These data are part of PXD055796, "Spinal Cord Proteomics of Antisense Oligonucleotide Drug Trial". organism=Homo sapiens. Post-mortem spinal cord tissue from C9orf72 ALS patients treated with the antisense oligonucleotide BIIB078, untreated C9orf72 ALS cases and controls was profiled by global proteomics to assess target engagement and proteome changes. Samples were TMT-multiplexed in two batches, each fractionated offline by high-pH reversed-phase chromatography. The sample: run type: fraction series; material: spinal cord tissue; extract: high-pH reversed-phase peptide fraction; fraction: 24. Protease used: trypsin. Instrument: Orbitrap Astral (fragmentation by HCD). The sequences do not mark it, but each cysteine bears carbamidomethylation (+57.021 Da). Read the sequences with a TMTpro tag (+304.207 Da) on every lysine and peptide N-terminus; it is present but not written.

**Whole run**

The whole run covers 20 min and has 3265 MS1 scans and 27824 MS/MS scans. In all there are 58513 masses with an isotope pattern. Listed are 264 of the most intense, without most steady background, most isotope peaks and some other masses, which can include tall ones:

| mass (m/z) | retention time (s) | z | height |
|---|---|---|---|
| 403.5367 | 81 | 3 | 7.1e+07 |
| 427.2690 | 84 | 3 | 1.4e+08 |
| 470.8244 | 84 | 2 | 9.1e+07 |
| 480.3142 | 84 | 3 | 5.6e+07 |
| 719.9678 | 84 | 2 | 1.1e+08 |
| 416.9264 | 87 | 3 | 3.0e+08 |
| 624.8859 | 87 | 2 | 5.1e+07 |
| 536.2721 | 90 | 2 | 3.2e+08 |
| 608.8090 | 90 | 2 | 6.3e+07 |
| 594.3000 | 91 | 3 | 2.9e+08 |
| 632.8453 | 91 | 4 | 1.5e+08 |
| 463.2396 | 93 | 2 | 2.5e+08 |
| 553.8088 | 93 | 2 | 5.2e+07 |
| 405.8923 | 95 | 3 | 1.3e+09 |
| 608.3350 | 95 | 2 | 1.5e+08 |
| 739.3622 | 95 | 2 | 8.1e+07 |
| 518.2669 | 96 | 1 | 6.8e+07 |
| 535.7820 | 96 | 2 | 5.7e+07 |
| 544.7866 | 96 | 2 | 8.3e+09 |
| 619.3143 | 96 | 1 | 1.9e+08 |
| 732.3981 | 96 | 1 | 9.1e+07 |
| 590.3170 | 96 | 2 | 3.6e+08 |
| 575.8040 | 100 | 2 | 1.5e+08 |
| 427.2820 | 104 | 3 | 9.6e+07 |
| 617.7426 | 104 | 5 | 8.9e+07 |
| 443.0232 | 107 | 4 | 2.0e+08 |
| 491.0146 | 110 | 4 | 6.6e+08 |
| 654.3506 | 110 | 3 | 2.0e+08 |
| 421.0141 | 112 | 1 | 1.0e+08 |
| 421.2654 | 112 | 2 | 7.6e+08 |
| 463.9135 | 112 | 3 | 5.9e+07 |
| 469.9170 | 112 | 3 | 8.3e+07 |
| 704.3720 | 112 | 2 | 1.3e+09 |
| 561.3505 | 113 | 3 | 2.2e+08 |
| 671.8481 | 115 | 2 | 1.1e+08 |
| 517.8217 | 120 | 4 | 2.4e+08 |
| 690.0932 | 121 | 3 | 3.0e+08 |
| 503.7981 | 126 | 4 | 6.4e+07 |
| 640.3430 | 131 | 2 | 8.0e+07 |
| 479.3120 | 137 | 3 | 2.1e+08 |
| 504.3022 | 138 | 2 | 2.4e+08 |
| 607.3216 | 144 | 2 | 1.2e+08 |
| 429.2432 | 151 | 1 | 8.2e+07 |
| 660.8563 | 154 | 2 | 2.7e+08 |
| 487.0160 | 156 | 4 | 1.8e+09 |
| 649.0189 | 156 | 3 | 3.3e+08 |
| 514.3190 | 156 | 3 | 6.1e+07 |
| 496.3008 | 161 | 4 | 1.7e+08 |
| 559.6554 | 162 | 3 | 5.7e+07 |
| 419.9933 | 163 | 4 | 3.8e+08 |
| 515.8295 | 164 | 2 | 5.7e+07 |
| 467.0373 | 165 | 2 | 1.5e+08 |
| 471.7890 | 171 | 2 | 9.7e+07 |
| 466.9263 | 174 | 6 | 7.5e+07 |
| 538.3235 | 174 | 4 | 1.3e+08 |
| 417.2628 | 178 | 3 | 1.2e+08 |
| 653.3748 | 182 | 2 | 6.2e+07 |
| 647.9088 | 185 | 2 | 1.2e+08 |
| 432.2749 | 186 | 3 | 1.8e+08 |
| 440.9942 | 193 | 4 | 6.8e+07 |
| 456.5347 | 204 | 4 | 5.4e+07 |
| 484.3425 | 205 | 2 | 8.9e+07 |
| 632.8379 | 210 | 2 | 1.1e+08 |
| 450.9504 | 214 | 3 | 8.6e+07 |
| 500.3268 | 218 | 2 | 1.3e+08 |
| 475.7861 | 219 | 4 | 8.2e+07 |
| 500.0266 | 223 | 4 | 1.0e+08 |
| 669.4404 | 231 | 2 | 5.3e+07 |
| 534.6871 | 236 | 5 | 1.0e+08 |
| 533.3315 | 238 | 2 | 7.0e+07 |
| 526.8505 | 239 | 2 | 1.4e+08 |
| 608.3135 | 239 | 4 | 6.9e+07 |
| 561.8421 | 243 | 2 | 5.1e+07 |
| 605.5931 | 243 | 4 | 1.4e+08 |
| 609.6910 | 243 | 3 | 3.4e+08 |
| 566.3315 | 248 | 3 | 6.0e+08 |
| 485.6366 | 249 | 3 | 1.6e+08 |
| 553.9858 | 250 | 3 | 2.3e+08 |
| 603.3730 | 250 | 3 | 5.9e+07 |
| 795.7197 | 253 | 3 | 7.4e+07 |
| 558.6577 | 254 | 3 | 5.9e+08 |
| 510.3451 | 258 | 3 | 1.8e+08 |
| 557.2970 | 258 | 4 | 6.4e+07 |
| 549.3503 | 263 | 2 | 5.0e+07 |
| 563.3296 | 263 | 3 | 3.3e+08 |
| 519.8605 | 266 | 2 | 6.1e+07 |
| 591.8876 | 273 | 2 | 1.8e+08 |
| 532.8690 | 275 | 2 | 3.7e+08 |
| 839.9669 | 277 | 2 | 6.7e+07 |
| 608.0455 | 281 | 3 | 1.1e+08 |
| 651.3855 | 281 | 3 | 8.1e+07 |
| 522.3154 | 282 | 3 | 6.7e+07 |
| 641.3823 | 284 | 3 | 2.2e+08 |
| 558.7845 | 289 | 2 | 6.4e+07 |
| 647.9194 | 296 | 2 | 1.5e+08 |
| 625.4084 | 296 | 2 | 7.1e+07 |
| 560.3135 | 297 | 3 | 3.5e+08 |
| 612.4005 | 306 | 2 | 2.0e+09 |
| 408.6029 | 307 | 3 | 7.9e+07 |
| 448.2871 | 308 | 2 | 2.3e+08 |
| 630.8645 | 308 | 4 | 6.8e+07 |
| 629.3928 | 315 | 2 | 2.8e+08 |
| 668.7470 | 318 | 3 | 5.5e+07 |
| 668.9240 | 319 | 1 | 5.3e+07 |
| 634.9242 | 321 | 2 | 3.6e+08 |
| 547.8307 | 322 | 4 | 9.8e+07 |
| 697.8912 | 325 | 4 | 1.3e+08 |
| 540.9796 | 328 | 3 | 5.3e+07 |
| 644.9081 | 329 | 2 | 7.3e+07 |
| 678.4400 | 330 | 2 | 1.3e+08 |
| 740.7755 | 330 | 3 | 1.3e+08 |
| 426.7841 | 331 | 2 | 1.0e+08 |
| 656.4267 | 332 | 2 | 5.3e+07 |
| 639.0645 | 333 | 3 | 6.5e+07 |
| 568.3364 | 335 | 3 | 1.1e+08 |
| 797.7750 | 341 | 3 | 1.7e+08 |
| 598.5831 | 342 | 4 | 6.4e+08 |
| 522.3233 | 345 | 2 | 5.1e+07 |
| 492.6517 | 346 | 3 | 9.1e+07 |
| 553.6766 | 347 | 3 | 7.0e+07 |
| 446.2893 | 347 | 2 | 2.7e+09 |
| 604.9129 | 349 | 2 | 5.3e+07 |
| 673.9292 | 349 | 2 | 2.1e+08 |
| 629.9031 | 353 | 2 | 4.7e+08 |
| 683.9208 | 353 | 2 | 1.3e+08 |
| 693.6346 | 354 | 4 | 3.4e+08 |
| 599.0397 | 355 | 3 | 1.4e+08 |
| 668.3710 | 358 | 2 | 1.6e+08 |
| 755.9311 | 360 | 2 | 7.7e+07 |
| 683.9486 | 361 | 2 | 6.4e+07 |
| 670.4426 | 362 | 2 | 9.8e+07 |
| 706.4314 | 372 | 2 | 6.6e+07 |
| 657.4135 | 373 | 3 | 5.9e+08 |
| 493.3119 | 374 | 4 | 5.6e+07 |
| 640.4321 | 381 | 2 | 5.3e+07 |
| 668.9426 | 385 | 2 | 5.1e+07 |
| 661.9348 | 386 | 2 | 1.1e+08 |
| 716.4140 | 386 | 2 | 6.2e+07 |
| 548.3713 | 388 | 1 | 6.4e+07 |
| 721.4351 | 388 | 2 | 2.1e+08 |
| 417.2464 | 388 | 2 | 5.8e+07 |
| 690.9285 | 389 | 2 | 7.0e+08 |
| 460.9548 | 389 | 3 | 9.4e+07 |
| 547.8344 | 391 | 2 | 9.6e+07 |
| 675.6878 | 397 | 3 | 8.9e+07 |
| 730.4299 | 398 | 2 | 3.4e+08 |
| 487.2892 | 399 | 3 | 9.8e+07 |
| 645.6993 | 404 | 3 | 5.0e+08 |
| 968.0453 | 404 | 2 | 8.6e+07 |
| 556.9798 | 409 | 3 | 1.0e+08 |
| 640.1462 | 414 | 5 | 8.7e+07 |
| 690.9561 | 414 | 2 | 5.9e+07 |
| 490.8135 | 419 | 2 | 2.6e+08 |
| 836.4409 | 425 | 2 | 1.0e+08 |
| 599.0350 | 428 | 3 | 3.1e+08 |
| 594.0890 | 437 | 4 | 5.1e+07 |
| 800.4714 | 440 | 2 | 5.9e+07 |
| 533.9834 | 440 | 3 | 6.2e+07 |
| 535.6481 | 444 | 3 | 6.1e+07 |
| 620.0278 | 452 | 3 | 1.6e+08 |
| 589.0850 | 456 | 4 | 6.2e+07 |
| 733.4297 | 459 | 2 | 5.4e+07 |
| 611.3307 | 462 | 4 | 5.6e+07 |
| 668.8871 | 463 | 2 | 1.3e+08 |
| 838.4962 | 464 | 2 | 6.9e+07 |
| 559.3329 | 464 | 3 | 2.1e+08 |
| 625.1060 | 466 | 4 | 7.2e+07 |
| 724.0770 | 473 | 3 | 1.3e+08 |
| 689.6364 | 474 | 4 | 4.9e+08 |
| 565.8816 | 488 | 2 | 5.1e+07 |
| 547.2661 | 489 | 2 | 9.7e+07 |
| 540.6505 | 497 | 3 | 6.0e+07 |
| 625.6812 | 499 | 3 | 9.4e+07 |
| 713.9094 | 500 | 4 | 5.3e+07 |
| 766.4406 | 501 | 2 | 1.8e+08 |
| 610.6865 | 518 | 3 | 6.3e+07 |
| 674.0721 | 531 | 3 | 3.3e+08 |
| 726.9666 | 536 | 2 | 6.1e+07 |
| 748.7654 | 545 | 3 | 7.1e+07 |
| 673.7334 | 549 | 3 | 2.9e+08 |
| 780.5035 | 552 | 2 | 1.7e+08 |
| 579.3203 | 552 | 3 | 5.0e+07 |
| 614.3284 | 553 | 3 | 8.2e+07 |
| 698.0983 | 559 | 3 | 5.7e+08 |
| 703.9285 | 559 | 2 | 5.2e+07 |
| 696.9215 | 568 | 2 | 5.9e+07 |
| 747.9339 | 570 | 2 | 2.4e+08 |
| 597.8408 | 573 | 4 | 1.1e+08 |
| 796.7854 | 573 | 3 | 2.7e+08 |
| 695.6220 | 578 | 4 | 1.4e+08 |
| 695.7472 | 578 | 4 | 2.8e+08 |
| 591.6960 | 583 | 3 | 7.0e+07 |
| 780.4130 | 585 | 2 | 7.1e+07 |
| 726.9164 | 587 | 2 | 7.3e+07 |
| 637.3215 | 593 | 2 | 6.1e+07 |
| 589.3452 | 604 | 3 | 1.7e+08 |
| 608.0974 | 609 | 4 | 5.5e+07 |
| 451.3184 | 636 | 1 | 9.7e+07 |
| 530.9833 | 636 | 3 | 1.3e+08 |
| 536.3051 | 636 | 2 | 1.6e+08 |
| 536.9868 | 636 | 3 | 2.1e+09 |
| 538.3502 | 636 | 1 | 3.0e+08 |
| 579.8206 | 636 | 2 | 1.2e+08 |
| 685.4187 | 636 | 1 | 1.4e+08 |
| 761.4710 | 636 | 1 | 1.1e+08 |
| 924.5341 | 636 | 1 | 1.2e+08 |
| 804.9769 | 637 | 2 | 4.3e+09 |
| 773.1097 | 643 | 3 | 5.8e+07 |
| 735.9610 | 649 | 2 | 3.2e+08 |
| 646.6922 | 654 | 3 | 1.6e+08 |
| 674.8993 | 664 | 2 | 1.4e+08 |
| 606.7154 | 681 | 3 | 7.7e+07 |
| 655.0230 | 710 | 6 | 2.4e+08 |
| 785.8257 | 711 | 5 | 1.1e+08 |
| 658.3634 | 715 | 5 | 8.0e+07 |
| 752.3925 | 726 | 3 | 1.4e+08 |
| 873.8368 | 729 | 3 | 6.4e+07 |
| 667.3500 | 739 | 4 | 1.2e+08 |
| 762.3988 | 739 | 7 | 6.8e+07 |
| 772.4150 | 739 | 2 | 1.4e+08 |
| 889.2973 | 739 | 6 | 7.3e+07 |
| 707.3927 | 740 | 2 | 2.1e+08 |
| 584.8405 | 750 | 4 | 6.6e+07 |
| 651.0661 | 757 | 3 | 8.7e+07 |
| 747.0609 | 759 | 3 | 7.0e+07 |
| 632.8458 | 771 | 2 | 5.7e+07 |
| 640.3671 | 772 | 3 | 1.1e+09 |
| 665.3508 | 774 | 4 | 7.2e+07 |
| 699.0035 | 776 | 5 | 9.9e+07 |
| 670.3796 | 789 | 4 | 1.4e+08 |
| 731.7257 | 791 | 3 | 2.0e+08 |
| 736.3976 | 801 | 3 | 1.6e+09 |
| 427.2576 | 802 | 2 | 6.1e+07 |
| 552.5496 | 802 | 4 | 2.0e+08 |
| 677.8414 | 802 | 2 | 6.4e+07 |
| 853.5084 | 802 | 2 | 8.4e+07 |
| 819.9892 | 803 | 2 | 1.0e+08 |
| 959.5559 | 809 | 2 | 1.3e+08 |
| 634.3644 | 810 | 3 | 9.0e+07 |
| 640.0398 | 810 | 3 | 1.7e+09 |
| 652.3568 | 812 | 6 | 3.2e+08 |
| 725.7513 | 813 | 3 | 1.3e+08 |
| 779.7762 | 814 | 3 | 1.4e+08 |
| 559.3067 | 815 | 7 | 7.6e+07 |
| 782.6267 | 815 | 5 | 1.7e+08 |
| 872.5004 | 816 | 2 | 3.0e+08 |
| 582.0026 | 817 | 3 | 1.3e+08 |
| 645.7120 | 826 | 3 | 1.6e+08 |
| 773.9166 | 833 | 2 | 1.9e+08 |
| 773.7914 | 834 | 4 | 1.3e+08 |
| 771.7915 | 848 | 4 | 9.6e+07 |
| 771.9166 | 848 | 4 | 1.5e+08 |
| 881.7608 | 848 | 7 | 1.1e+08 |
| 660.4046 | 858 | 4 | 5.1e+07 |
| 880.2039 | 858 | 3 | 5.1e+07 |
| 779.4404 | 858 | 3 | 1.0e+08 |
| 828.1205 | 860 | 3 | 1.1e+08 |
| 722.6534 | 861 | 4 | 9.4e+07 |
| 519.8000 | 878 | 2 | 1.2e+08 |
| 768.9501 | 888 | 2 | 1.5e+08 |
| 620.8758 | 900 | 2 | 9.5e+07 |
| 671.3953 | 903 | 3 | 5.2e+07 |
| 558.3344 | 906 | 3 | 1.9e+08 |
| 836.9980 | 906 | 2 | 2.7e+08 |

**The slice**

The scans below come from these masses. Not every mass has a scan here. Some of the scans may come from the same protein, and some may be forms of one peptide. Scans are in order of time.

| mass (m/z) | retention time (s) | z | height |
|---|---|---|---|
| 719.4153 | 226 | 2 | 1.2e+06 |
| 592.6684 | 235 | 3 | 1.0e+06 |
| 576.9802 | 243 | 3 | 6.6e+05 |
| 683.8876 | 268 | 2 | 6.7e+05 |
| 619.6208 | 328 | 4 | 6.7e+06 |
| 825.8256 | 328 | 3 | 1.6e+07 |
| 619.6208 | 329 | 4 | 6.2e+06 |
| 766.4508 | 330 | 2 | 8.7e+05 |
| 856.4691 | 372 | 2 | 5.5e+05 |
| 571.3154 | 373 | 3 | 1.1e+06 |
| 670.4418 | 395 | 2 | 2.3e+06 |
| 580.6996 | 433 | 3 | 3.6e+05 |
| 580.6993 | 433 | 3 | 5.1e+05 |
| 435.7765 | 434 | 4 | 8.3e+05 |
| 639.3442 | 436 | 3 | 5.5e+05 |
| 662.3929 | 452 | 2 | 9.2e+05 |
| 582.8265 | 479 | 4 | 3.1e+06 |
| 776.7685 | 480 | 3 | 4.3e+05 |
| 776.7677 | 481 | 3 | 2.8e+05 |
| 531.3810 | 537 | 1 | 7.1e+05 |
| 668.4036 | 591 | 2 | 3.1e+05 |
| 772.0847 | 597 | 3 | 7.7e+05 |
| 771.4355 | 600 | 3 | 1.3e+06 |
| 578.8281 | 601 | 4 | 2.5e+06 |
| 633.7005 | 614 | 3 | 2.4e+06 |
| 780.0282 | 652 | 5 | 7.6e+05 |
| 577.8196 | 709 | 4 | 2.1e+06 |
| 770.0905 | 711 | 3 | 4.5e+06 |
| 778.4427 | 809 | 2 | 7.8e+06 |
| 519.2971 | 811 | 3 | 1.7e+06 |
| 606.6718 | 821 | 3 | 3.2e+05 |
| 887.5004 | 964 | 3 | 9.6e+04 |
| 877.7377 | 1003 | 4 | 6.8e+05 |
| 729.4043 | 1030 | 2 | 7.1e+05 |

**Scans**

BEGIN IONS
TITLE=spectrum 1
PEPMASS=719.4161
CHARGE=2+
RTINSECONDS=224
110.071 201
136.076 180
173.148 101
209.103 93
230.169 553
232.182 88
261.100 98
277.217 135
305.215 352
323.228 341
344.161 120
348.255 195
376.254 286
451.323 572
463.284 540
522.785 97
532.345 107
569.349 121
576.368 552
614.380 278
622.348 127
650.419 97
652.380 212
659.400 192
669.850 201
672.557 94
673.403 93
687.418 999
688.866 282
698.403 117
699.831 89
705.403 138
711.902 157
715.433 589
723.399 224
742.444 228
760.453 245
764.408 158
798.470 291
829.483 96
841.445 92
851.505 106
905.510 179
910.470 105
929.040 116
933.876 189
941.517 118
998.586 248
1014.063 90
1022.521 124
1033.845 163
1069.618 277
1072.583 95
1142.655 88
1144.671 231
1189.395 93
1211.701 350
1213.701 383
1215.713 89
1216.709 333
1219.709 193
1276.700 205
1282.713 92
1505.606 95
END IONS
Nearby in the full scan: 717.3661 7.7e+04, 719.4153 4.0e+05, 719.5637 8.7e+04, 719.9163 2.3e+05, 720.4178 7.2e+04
Call: ASLM(+15.99)TYK, probability 0.99
Matched peaks: p-64(2+) at 687.418, y3 at 715.433, y1 at 451.323, b3 at 576.368, b2 at 463.284, tag ion at 305.215, y4-64 at 798.470, b1 at 376.254, y2 at 614.380, y6-64 at 998.586, b5-64 at 760.453, b4 at 723.399, a1 at 348.255, imm(Y) at 136.076, b4-18 at 705.403, y3-17 at 698.403, y6-18(2+) at 522.785

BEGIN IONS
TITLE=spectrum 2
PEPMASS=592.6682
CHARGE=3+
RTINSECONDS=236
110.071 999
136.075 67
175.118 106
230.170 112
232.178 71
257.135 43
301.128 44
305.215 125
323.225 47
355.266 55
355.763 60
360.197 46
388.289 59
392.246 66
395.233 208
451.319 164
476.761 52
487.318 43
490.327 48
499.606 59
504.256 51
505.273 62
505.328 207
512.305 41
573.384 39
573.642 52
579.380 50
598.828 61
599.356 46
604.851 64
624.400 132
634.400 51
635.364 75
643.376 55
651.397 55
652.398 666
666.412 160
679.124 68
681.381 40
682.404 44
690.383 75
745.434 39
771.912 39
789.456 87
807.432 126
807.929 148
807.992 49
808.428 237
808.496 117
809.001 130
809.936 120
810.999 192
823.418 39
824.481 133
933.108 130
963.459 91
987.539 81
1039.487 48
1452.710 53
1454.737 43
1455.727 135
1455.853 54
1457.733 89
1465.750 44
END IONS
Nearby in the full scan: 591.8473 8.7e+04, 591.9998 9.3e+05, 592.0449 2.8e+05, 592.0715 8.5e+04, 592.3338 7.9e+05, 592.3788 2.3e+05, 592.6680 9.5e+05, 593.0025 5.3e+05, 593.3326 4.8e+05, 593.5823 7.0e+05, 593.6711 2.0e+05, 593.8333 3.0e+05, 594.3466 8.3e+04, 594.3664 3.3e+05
Call: SIFHYGTSQK, probability 0.99
Matched peaks: imm(H) at 110.071, b3 at 652.398, b4(2+) at 395.233, b2 at 505.328, y1 at 451.319, y3 at 666.412, y5 at 824.481, a3 at 624.400, tag ion at 305.215, b4 at 789.456, y6 at 987.539, imm(Y) at 136.075, b1 at 392.246, b6(2+) at 505.273, b5(2+) at 476.761, b3-18 at 634.400, y2 at 579.380, HY internal at 301.128, b2-18 at 487.318

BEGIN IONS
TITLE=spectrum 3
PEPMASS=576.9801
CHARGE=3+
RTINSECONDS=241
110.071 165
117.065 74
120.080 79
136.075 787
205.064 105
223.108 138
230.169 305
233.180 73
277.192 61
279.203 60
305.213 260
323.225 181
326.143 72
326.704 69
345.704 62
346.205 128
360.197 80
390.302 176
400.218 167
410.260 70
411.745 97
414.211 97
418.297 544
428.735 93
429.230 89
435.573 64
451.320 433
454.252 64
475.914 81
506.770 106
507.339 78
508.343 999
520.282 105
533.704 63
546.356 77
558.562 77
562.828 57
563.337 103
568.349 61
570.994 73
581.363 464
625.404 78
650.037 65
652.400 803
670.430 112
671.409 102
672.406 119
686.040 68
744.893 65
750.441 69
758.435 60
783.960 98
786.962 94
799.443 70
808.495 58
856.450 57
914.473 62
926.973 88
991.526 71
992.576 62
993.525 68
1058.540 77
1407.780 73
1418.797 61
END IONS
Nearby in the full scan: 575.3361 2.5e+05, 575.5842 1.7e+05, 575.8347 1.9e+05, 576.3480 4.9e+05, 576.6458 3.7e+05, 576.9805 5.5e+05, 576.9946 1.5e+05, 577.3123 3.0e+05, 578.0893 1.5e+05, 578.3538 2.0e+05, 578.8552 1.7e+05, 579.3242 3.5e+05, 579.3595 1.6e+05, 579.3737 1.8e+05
Call: IYAM(+15.99)GGGSYGK picked at isotope +1, probability 0.99
Matched peaks: y2 at 508.343, b3 at 652.400, imm(Y) at 136.075, b1 at 418.297, b2 at 581.363, y1 at 451.320, tag ion at 305.213, a1 at 390.302, M(+15.99)G internal at 205.064, y3 at 671.409, y8-18 at 1058.540, b4 at 799.443, y4 at 758.435, b5 at 856.450

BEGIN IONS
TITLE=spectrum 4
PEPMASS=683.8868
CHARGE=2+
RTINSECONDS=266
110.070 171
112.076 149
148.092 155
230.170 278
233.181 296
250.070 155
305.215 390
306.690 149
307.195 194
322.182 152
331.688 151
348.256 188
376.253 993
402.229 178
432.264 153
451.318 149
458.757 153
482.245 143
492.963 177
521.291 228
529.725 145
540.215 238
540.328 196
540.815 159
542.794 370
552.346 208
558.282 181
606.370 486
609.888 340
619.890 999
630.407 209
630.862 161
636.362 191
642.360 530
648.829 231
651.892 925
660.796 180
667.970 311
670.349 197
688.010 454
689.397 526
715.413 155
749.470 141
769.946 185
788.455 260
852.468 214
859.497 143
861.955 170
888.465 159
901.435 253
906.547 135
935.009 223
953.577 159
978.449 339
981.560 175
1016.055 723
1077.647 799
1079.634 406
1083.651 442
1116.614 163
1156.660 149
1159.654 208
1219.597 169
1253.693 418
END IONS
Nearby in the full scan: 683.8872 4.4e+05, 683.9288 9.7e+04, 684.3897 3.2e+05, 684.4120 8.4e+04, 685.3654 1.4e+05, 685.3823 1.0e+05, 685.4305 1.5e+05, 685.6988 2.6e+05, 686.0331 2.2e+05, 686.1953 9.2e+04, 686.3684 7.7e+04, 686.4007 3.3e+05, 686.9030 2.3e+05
Call: no confident match

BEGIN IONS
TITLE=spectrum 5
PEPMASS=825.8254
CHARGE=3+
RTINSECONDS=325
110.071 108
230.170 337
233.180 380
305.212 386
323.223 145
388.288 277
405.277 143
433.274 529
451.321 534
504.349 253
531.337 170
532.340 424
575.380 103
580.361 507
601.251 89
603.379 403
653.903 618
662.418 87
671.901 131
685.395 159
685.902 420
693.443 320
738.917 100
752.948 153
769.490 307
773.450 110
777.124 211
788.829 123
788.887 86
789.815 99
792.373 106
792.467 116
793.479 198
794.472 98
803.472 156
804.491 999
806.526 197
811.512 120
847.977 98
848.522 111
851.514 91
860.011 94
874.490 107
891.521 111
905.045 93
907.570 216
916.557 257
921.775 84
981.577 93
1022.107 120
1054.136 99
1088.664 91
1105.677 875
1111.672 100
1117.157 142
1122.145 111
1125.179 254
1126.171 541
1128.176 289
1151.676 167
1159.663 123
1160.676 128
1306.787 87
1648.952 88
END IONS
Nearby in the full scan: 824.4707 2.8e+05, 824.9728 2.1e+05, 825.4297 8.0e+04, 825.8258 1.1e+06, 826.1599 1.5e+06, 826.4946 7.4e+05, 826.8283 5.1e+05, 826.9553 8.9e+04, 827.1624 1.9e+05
Call: QVASM(+15.99)TKPTTIIEK, probability 0.99
Matched peaks: p-64(3+) at 804.491, y7 at 1105.677, y1 at 451.321, b1 at 433.274, y2 at 580.361, b2 at 532.340, b7(2+) at 685.902, b3 at 603.379, tag ion at 305.212, y3 at 693.443, y8(2+) at 769.490, a2 at 504.349, y5 at 907.570, y4 at 806.526, a1 at 405.277, y13(2+) at 1022.107, y9-17(2+) at 811.512, b5-64 at 773.450, b6-64 at 874.490, a3 at 575.380, y7-17 at 1088.664, b7-64 at 1306.787

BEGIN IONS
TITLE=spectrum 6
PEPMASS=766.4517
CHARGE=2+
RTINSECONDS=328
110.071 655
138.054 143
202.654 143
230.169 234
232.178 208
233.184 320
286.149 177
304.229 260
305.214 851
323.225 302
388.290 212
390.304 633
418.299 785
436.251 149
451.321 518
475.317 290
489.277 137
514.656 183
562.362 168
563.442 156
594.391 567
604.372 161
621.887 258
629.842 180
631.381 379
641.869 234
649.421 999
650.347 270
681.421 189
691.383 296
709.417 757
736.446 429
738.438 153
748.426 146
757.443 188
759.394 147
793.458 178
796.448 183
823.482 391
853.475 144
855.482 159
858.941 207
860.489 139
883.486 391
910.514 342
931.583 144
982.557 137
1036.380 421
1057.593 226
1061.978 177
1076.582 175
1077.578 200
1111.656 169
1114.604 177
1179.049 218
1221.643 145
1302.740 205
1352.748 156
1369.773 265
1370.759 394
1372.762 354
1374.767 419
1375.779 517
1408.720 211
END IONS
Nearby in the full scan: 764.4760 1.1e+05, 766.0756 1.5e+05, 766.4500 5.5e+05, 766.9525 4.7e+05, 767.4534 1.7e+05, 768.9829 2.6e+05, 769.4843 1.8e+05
Call: LGFSSSPTK, probability 0.99
Matched peaks: y3 at 649.421, tag ion at 305.214, b1 at 418.299, b4 at 709.417, a1 at 390.304, a3 at 594.391, y1 at 451.321, y4 at 736.446, b6 at 883.486, y5 at 823.482, y6 at 910.514, b2 at 475.317, y7 at 1057.593, a4 at 681.421, p-18(2+) at 757.443, b5 at 796.448, y8 at 1114.604, b3-18 at 604.372, a6 at 855.482

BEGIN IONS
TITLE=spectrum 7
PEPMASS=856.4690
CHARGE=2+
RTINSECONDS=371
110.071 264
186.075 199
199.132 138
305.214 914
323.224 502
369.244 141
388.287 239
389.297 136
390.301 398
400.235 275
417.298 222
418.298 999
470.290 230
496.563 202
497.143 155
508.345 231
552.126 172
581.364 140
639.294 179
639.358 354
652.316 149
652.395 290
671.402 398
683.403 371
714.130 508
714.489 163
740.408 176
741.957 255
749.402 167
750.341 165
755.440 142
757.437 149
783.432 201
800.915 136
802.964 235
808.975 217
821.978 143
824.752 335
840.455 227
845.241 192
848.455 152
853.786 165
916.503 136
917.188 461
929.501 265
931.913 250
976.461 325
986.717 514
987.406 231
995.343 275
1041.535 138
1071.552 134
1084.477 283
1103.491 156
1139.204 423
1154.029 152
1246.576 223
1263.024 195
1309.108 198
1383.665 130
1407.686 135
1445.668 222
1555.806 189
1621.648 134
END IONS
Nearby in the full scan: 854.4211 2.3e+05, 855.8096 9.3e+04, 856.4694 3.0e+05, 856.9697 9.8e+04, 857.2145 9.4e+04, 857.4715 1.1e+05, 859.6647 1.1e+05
Call: IYAMGGGSYGK, probability 0.99
Matched peaks: b1 at 418.298, tag ion at 305.214, a1 at 390.301, y3 at 671.402, b3 at 652.395, y7 at 929.501, y2 at 508.345, b5 at 840.455, b4 at 783.432, a4 at 755.440, b2 at 581.364, b8 at 1041.535

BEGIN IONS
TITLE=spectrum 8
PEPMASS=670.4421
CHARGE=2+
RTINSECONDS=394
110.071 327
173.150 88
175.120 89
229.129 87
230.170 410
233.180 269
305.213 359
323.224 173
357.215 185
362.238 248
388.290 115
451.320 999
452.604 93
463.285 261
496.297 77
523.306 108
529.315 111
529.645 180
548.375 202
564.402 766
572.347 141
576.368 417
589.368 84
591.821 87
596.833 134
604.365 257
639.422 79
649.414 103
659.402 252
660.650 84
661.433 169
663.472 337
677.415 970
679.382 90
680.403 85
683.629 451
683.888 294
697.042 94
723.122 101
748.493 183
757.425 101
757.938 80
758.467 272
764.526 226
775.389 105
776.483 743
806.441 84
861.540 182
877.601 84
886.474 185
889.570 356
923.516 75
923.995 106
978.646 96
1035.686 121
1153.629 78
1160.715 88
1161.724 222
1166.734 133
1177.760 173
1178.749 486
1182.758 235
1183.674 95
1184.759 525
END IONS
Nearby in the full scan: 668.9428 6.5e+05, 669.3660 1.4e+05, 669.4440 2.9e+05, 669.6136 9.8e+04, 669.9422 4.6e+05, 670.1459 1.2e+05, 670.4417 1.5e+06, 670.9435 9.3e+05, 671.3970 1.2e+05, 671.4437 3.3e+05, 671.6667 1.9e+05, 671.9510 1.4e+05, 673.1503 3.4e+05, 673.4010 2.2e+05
Call: GTLTVLK, probability 0.99
Matched peaks: y1 at 451.320, b4 at 677.415, y2 at 564.402, b5 at 776.483, b3 at 576.368, tag ion at 305.213, b6 at 889.570, y3 at 663.472, b5-18 at 758.467, b2 at 463.285, b4-18 at 659.402, b1 at 362.238, y4 at 764.526, a3 at 548.375, a5 at 748.493, p-18(2+) at 661.433, y6 at 978.646, y5 at 877.601

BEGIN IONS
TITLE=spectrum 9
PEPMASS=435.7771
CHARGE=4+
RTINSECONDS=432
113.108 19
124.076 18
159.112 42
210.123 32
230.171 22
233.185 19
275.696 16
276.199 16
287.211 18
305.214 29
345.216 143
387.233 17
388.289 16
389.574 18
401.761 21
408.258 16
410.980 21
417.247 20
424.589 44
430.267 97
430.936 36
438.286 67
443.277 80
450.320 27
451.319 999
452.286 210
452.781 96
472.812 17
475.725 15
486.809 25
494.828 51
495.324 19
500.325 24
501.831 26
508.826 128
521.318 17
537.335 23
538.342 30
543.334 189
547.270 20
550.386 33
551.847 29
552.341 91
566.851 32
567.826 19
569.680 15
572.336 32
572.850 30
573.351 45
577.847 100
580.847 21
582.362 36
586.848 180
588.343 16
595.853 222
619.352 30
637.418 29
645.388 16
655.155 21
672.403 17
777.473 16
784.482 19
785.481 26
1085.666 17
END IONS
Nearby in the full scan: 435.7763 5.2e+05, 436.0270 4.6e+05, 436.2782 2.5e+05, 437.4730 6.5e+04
Call: RIDITLSSVK, probability 0.98
Matched peaks: y1 at 451.319, b8(2+) at 595.853, b5(2+) at 452.286, b7-18(2+) at 543.334, b8-18(2+) at 586.848, b3(2+) at 345.216, b6(2+) at 508.826, b7(2+) at 552.341, b5-18(2+) at 443.277, y2 at 550.386, y3 at 637.418, tag ion at 305.214, b4-17 at 785.481, b4(2+) at 401.761, b7-18 at 1085.666, b3-17 at 672.403, b9(2+) at 645.388, y2(2+) at 275.696

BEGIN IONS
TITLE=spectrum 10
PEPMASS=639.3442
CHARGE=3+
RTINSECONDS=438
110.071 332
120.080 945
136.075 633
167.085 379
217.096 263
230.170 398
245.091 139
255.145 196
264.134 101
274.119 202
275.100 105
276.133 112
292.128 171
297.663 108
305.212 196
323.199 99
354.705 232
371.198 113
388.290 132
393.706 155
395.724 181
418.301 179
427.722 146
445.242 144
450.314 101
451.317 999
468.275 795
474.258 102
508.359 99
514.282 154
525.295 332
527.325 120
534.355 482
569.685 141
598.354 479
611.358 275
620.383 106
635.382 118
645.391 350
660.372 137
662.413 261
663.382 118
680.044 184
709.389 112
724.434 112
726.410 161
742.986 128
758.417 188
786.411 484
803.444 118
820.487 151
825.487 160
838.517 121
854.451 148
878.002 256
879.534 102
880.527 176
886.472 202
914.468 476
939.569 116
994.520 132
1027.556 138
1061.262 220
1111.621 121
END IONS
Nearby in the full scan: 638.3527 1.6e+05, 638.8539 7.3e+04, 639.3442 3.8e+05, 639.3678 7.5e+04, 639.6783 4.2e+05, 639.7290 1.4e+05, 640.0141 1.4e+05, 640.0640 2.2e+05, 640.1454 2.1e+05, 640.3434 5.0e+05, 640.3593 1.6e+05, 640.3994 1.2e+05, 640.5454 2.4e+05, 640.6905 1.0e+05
Call: YGNFQLYQM(+15.99)K, probability 0.99
Matched peaks: y1 at 451.317, imm(F) at 120.080, b1 at 468.275, imm(Y) at 136.075, b4 at 786.411, y2-64 at 534.355, y2 at 598.354, b5 at 914.468, b2 at 525.295, y3-64 at 662.413, a5 at 886.472, tag ion at 305.212, a4 at 758.417, YQ internal at 292.128, y3 at 726.410, y4(2+) at 445.242, b6 at 1027.556, y3-17 at 709.389, FQ internal at 276.133, YQ-28 internal at 264.134

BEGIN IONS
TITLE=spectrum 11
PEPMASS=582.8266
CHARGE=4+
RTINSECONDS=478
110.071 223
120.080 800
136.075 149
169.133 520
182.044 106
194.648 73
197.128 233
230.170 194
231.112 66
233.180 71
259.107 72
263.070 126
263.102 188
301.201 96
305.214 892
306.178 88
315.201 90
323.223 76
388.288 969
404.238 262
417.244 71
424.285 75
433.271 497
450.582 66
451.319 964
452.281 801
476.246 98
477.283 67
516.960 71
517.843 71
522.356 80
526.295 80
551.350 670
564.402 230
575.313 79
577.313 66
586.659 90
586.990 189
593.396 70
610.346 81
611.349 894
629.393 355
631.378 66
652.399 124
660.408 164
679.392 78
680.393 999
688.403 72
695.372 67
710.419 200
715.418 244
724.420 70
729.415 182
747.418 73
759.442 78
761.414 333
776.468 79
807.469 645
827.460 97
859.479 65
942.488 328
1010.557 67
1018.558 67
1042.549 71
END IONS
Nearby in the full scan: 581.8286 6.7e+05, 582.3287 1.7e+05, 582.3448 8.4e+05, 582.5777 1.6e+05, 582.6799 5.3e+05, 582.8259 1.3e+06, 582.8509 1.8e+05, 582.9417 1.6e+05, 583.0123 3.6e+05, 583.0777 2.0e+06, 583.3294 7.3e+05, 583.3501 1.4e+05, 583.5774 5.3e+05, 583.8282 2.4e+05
Call: FVEFDM(+15.99)KPVCK, probability 0.99
Matched peaks: b3 at 680.393, y1 at 451.319, y2 at 611.349, tag ion at 305.214, b1 at 452.281, imm(F) at 120.080, b2 at 551.350, y4 at 807.469, PV-28 internal at 169.133, b7(2+) at 761.414, b5 at 942.488, y4(2+) at 404.238, PV internal at 197.128, y3 at 710.419, FD internal at 263.102, DM(+15.99) internal at 263.070, a3 at 652.399, b4 at 827.460, y2(2+) at 306.178, M(+15.99)KPV internal at 776.468, a1 at 424.285, DM(+15.99)K internal at 695.372, b9(2+) at 859.479

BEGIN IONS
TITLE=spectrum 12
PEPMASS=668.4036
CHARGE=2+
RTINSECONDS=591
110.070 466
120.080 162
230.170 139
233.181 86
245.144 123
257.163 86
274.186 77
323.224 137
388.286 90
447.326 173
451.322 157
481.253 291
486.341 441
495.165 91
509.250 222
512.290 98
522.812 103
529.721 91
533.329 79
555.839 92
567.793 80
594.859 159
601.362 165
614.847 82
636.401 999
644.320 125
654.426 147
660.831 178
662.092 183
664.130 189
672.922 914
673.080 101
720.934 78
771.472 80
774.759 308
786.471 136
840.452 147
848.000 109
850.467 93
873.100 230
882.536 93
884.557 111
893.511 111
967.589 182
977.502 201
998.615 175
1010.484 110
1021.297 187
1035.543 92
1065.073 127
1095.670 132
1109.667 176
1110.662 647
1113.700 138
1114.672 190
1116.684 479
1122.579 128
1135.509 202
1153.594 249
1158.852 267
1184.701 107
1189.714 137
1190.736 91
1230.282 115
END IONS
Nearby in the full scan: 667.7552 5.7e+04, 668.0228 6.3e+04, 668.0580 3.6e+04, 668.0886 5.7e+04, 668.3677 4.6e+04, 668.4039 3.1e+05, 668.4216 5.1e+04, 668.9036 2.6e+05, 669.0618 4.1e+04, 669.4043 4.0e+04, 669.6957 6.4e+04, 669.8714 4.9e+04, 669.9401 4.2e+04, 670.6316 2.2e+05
Call: M(+15.99)LGLDLVVR, probability 0.90
Matched peaks: p-64(2+) at 636.401, y4 at 486.341, b7-64 at 998.615, y5 at 601.362, b5-64 at 786.471, y8 at 884.557, b5 at 850.467, y2-17 at 257.163, y7 at 771.472, y2 at 274.186

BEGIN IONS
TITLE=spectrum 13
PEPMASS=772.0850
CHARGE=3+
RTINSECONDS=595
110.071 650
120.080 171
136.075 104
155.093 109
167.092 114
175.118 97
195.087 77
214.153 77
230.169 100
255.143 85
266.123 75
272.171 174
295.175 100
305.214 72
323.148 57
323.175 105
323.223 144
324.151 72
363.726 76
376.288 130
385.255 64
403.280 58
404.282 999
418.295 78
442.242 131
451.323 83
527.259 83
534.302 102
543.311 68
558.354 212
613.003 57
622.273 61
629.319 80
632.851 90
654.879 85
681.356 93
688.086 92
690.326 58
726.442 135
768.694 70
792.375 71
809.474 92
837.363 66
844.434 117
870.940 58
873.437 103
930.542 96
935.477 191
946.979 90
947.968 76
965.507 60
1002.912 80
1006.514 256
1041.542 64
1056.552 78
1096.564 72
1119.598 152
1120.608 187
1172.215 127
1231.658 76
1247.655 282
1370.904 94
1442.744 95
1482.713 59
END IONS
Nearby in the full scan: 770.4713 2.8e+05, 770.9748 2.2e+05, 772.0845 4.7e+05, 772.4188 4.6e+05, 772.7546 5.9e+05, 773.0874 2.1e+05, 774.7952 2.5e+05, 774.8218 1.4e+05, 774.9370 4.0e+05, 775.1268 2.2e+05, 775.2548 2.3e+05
Call: VPGPAFGHQIAYCNLLPR, probability 0.99
Matched peaks: b1 at 404.282, imm(H) at 110.071, y10 at 1247.655, y8 at 1006.514, b3 at 558.354, y7 at 935.477, y9 M+1 at 1120.608, y2 at 272.171, imm(F) at 120.080, y9 at 1119.598, b5 at 726.442, a1 at 376.288, GH-28 internal at 167.092, imm(Y) at 136.075, b8(2+) at 534.302, y1 at 175.118, b7 at 930.542, b10(2+) at 654.879, y2-17 at 255.143, PGPAFG internal at 527.259, GH internal at 195.087, HQ internal at 266.123, tag ion at 305.214, y3 at 385.255, b15(2+) at 965.507, GHQ internal at 323.148

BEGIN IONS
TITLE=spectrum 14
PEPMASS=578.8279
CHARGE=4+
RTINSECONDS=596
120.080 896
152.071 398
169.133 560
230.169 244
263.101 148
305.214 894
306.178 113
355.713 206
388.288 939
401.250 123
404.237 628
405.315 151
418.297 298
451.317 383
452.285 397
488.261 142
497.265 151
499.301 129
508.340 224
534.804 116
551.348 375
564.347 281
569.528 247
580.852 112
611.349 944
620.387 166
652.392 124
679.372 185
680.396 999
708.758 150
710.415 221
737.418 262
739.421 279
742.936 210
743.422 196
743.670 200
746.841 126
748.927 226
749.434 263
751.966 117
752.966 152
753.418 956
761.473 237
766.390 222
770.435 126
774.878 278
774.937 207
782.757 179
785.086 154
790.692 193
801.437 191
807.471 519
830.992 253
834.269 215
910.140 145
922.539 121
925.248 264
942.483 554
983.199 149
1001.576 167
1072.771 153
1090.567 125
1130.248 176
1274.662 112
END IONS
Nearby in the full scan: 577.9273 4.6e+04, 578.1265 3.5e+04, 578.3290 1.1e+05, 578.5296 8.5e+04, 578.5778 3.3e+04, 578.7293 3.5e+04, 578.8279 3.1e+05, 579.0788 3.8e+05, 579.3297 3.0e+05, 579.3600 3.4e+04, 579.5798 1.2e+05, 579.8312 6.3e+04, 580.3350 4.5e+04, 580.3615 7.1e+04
Against scan 11, this peptide measures about 15.99 Da lighter. Recurring here: scan 11's b3, b5, y1, y2, y2(2+), y3, y4 and y4(2+). Moved by the same mass, divided by the ion's charge: that scan's b7(2+) to 753.418.
Call: FVEFDMKPVCK, probability 0.99
Matched peaks: b3 at 680.396, b7(2+) at 753.418, y2 at 611.349, imm(F) at 120.080, tag ion at 305.214, y4(2+) at 404.237, b5 at 942.483, y4 at 807.471, b1 at 452.285, y1 at 451.317, b2 at 551.348, MK internal at 564.347, y3 at 710.415, y3(2+) at 355.713, y7(2+) at 743.422, DMK internal at 679.372, y5(2+) at 620.387, FD internal at 263.101, a3 at 652.392, y2(2+) at 306.178

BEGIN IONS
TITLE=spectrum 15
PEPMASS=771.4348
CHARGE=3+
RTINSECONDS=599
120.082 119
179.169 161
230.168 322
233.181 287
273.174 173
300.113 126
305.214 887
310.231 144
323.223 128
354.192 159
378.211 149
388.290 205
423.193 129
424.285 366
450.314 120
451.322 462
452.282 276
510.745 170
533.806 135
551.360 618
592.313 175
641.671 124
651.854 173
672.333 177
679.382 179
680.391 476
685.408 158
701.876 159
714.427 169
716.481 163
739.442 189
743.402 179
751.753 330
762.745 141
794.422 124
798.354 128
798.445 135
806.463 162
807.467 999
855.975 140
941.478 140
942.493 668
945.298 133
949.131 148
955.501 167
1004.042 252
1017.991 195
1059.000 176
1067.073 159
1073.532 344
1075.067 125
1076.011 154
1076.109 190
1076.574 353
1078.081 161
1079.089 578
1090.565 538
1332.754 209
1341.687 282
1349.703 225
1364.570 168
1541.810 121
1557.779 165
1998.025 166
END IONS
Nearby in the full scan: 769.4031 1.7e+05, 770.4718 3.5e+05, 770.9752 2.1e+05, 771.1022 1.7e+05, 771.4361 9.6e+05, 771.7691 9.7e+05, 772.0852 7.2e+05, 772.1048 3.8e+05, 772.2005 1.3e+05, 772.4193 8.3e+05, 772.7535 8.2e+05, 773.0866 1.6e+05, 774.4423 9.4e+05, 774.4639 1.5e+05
The same neutral mass as scan 14, at another charge and at about the same time. Recurring here: scan 14's b1, b2, b3, b5, y1 and y4.
Call: FVEFDMKPVCK, probability 0.99
Matched peaks: y4 at 807.467, tag ion at 305.214, b5 at 942.493, b2 at 551.360, b3 at 680.391, y1 at 451.322, a1 at 424.285, b6 at 1073.532, b1 at 452.282, DMK internal at 679.382, imm(F) at 120.082

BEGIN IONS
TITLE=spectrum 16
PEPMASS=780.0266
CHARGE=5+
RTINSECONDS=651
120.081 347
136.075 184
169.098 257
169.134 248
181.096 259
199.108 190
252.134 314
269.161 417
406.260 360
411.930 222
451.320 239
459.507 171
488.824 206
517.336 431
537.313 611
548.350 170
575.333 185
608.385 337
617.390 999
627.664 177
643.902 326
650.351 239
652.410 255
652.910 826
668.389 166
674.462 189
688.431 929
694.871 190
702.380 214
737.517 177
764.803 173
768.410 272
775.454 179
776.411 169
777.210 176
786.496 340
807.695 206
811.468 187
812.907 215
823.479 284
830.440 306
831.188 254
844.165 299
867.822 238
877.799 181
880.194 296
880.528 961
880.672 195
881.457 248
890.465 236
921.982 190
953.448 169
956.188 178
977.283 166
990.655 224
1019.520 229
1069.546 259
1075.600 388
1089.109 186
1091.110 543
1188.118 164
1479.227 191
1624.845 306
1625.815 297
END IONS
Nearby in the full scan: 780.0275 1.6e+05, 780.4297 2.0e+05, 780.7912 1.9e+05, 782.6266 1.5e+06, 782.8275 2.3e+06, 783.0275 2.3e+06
Call: KPAAGLSAAPVPTAPAAGAPLM(+15.99)DFGNDFVPPAPR, probability 0.90
Matched peaks: b7(2+) at 617.390, b9(2+) at 688.431, b8(2+) at 652.910, y5 at 537.313, b5(2+) at 517.336, y5(2+) at 269.161, imm(F) at 120.081, b11(2+) at 786.496, b7-18(2+) at 608.385, b8-18(2+) at 643.902, y10 at 1069.546, y8-17 at 881.457, b4(2+) at 488.824, b1 at 737.517

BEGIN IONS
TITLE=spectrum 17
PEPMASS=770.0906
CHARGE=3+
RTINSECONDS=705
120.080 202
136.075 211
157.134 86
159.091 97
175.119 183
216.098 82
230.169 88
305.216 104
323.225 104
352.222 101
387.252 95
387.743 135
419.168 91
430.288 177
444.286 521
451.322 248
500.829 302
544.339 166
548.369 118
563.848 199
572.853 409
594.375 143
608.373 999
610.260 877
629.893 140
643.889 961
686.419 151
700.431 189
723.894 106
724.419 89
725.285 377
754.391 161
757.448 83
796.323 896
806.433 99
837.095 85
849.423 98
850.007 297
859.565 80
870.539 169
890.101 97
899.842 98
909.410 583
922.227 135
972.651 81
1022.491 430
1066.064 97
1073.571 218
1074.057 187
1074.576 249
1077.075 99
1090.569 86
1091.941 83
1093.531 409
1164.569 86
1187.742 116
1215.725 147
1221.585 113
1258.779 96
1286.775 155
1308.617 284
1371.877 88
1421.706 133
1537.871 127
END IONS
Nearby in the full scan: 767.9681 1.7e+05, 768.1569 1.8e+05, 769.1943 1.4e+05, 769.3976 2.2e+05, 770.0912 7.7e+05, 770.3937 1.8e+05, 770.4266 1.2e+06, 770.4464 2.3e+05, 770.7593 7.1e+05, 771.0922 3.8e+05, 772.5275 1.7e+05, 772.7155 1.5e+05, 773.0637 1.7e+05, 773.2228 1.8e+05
Call: RLEAIISGAALLADSSCTR, probability 0.99
Matched peaks: b9(2+) at 608.373, b10(2+) at 643.889, y7 at 796.323, y5 at 610.260, y8 at 909.410, b5(2+) at 444.286, y9 at 1022.491, b8(2+) at 572.853, y10 at 1093.531, y6 at 725.285, b6(2+) at 500.829, b14(2+) at 850.007, y13 at 1308.617, b8-18(2+) at 563.848, b11(2+) at 700.431, y1 at 175.119, b5-17 at 870.539, b7(2+) at 544.339, b10 at 1286.775, b3-17 at 686.419, b9 at 1215.725, b4(2+) at 387.743, y14 at 1421.706, a9 at 1187.742, y12 at 1221.585, tag ion at 305.216, b3(2+) at 352.222, a10 at 1258.779, y3-17 at 419.168, y11 at 1164.569, b4-17 at 757.448, SGA internal at 216.098

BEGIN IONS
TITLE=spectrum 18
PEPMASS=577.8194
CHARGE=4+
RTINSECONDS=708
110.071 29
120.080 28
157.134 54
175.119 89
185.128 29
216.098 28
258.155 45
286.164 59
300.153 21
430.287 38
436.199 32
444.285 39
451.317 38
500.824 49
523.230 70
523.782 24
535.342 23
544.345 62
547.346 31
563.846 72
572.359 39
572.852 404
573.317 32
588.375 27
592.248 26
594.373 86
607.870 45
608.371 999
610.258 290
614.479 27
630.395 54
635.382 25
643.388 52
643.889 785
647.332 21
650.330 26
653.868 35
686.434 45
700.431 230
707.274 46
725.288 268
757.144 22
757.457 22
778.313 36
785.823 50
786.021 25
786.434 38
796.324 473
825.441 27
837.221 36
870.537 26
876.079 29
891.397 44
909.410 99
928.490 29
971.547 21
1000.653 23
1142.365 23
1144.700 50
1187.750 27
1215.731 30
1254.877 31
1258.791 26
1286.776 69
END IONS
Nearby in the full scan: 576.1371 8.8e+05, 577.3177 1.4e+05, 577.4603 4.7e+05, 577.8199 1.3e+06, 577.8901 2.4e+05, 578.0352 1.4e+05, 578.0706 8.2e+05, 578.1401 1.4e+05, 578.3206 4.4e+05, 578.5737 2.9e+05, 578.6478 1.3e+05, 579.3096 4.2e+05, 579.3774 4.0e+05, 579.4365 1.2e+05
Same neutral mass as scan 17, at another charge and at about the same time. The peaks in common include that scan's b10, b10(2+), b11(2+), y1, y5, y6, y7 and y8.
Call: RLEAIISGAALLADSSCTR, probability 0.99
Matched peaks: b9(2+) at 608.371, b10(2+) at 643.889, y7 at 796.324, b8(2+) at 572.852, y5 at 610.258, y6 at 725.288, b11(2+) at 700.431, y8 at 909.410, y1 at 175.119, b8-18(2+) at 563.846, y4 at 523.230, b10 at 1286.776, b7(2+) at 544.345, AI-28 internal at 157.134, b8 at 1144.700, b6(2+) at 500.824, y6-18 at 707.274, y2-18 at 258.155, y8-18 at 891.397, b5(2+) at 444.285, y7-18 at 778.313, p-18(4+) at 573.317, y3 at 436.199, b9 at 1215.731, AI internal at 185.128, SGA internal at 216.098, a9 at 1187.750, b5-17 at 870.537, y5-18 at 592.248, b10-17(2+) at 635.382, b6 at 1000.653, b7-18(2+) at 535.342, b4-17 at 757.457, LAD internal at 300.153

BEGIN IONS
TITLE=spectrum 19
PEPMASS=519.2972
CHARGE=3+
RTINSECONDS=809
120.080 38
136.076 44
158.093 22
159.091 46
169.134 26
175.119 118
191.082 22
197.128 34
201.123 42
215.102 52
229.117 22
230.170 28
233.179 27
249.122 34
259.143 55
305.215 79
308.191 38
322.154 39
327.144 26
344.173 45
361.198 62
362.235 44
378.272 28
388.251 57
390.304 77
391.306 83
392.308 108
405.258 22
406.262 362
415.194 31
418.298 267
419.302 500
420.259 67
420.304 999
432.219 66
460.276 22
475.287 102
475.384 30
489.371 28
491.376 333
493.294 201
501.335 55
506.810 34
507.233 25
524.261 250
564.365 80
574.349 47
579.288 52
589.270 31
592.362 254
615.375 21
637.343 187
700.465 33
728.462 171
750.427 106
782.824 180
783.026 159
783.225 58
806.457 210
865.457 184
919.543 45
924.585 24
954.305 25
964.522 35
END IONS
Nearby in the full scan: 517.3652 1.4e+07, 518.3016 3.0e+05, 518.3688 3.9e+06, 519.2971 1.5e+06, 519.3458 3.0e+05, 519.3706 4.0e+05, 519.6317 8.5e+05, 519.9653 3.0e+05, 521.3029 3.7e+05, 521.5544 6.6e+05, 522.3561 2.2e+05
Call: TSVVDLLYWR, probability 0.99
Matched peaks: b1 at 406.262, b3 at 592.362, y3 at 524.261, b5 at 806.457, b2 at 493.294, y4 at 637.343, y6 at 865.457, y1 at 175.119, y5 at 750.427, b2-18 at 475.287, a3 at 564.365, tag ion at 305.215, y2 at 361.198, b3-18 at 574.349, imm(W) at 159.091, b6 at 919.543, y2-17 at 344.173, imm(Y) at 136.076, y7 at 964.522, y3-17 at 507.233, y1-17 at 158.093

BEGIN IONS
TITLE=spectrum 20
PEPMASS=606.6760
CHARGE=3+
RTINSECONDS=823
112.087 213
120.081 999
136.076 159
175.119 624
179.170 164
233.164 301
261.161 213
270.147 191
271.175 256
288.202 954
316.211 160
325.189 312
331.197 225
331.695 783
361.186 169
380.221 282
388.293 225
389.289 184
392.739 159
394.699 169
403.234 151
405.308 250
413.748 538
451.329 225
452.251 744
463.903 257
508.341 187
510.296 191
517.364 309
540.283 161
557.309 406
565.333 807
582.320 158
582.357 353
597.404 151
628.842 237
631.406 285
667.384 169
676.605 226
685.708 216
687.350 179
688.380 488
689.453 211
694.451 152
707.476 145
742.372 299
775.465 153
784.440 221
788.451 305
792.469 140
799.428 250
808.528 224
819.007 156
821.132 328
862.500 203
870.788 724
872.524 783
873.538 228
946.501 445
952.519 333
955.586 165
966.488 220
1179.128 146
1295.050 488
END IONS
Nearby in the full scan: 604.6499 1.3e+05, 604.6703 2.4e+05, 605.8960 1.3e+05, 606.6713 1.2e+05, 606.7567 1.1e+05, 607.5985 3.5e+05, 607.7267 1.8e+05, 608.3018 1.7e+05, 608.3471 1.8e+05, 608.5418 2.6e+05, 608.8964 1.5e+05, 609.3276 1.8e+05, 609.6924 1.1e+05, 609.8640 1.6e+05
Call: M(+15.99)LPPLFLEPGDLR, probability 0.99
Matched peaks: imm(F) at 120.081, y2 at 288.202, b2 at 565.333, b5 at 872.524, b1 at 452.251, y1 at 175.119, y8 at 946.501, y5 at 557.309, y2-17 at 271.175, y7 at 799.428, b5-64 at 808.528, imm(R-17) at 112.087, y5-18(2+) at 270.147, y5-17 at 540.283, y3 at 403.234

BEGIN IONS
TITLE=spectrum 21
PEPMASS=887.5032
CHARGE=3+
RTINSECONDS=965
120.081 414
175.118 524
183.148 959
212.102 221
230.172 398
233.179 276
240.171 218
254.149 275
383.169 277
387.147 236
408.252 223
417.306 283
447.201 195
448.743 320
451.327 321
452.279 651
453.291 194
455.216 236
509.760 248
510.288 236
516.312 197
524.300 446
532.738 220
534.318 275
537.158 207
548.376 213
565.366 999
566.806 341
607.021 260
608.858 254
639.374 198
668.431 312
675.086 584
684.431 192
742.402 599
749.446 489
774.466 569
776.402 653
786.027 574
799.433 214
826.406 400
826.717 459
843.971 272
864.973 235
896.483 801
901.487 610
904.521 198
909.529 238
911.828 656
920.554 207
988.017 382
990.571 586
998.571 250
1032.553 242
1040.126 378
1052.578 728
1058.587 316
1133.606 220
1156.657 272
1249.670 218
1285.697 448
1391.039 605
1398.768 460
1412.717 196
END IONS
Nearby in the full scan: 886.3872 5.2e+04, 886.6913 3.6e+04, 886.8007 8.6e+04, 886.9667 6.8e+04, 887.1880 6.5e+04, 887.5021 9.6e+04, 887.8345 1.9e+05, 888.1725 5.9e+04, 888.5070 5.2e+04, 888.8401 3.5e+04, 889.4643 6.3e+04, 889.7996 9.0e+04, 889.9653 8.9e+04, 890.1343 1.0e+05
Call: FIPSM(+15.99)VGPILEVTLTPEVELR, probability 0.99
Matched peaks: b2 at 565.366, b5 at 896.483, b7 at 1052.578, b1 at 452.279, y6 at 742.402, y1 at 175.118, b4 at 749.446, y12 at 1398.768, y11 at 1285.697, imm(F) at 120.081, VGP internal at 254.149, y10 at 1156.657, y4 at 516.312

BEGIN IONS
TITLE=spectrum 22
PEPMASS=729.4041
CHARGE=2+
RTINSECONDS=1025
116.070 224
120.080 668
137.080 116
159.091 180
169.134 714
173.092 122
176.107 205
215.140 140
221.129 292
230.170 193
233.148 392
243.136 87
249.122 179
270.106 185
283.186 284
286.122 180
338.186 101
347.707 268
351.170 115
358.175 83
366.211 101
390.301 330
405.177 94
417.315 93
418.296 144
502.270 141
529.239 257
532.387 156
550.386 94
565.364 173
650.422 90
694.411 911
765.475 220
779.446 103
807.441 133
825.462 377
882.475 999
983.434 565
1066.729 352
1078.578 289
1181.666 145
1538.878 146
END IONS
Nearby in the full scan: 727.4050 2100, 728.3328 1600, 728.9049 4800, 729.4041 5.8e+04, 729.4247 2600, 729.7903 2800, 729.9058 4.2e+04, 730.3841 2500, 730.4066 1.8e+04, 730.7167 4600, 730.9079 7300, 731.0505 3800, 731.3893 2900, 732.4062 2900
Call: IFEMGPVFTL, probability 0.99
Matched peaks: b5 at 882.475, b3 at 694.411, imm(F) at 120.080, y2 at 233.148, b4 at 825.462, a1 at 390.301, FT-28 internal at 221.129, b7 at 1078.578, MGP internal at 286.122, FT internal at 249.122, b2 at 565.364, b1 at 418.296, y2-18 at 215.140, b4-18 at 807.441

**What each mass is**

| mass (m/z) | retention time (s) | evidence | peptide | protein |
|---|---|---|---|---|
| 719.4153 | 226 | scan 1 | ASLM(+15.99)TYK | GLUD2 (or a close relative) |
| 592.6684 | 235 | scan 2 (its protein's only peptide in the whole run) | SIFHYGTSQK | MAT2A (rests on one peptide) |
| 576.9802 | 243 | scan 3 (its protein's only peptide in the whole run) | IYAM(+15.99)GGGSYGK picked at isotope +1 | GAN (rests on one peptide) |
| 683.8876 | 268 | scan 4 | unlabelled | - |
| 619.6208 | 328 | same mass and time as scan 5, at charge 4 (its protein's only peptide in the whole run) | QVASM(+15.99)TKPTTIIEK | FABP3 (rests on one peptide) |
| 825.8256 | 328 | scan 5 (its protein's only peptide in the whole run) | QVASM(+15.99)TKPTTIIEK | FABP3 (rests on one peptide) |
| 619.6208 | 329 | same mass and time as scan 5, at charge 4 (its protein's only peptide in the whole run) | QVASM(+15.99)TKPTTIIEK | FABP3 (rests on one peptide) |
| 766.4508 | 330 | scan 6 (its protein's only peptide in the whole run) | LGFSSSPTK | AHNAK2 (rests on one peptide) |
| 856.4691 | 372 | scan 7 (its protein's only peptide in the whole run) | IYAMGGGSYGK | GAN (rests on one peptide) |
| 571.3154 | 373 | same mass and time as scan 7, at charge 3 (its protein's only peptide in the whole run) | IYAMGGGSYGK | GAN (rests on one peptide) |
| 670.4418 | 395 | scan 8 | GTLTVLK | LIMA1 |
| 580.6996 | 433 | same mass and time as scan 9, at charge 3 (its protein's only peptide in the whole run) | RIDITLSSVK | LGALS3BP (rests on one peptide) |
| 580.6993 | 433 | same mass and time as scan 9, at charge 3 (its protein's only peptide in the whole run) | RIDITLSSVK | LGALS3BP (rests on one peptide) |
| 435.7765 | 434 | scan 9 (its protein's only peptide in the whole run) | RIDITLSSVK | LGALS3BP (rests on one peptide) |
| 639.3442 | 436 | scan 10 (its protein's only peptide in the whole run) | YGNFQLYQM(+15.99)K | IFIT2 (rests on one peptide) |
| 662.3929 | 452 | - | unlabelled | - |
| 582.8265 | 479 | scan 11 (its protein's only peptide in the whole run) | FVEFDM(+15.99)KPVCK | LIMS1 (or a close relative) (rests on one peptide) |
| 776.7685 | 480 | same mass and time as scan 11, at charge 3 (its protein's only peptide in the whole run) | FVEFDM(+15.99)KPVCK | LIMS1 (or a close relative) (rests on one peptide) |
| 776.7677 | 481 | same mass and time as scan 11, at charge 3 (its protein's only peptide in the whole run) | FVEFDM(+15.99)KPVCK | LIMS1 (or a close relative) (rests on one peptide) |
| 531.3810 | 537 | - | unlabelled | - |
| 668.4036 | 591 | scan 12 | M(+15.99)LGLDLVVR | DOCK5 |
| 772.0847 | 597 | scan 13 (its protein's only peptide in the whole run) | VPGPAFGHQIAYCNLLPR | PLXND1 (rests on one peptide) |
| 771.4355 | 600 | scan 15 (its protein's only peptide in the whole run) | FVEFDMKPVCK | LIMS1 (or a close relative) (rests on one peptide) |
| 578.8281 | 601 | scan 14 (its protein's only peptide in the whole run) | FVEFDMKPVCK | LIMS1 (or a close relative) (rests on one peptide) |
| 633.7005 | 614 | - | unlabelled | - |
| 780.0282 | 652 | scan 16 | KPAAGLSAAPVPTAPAAGAPLM(+15.99)DFGNDFVPPAPR | RTN4 |
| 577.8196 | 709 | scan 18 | RLEAIISGAALLADSSCTR | CTNNA3 |
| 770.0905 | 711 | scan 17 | RLEAIISGAALLADSSCTR | CTNNA3 |
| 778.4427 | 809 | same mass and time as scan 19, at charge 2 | TSVVDLLYWR | RTN4 |
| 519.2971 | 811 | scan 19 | TSVVDLLYWR | RTN4 |
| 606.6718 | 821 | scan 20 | M(+15.99)LPPLFLEPGDLR | MT-CO2 |
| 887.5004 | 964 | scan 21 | FIPSM(+15.99)VGPILEVTLTPEVELR | DOCK5 |
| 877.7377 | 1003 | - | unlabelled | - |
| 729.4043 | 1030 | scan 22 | IFEMGPVFTL | MT-CO2 |

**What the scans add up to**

- Scans 12 and 21: 2 peptides of Dedicator of cytokinesis protein 5 (DOCK5, Q9H7D0). These scans cover residues 158-166 and 1101-1121 of its 1870 residues.
- Scans 16 and 19: 2 peptides of Reticulon-4 (RTN4, Q9NQC3). These scans cover residues 58-91 and 1003-1012 of its 1192 residues.
- Scans 20 and 22: 2 peptides of Cytochrome c oxidase subunit 2 (MT-CO2, P00403). These scans cover residues 122-134 and 218-227 of its 227 residues.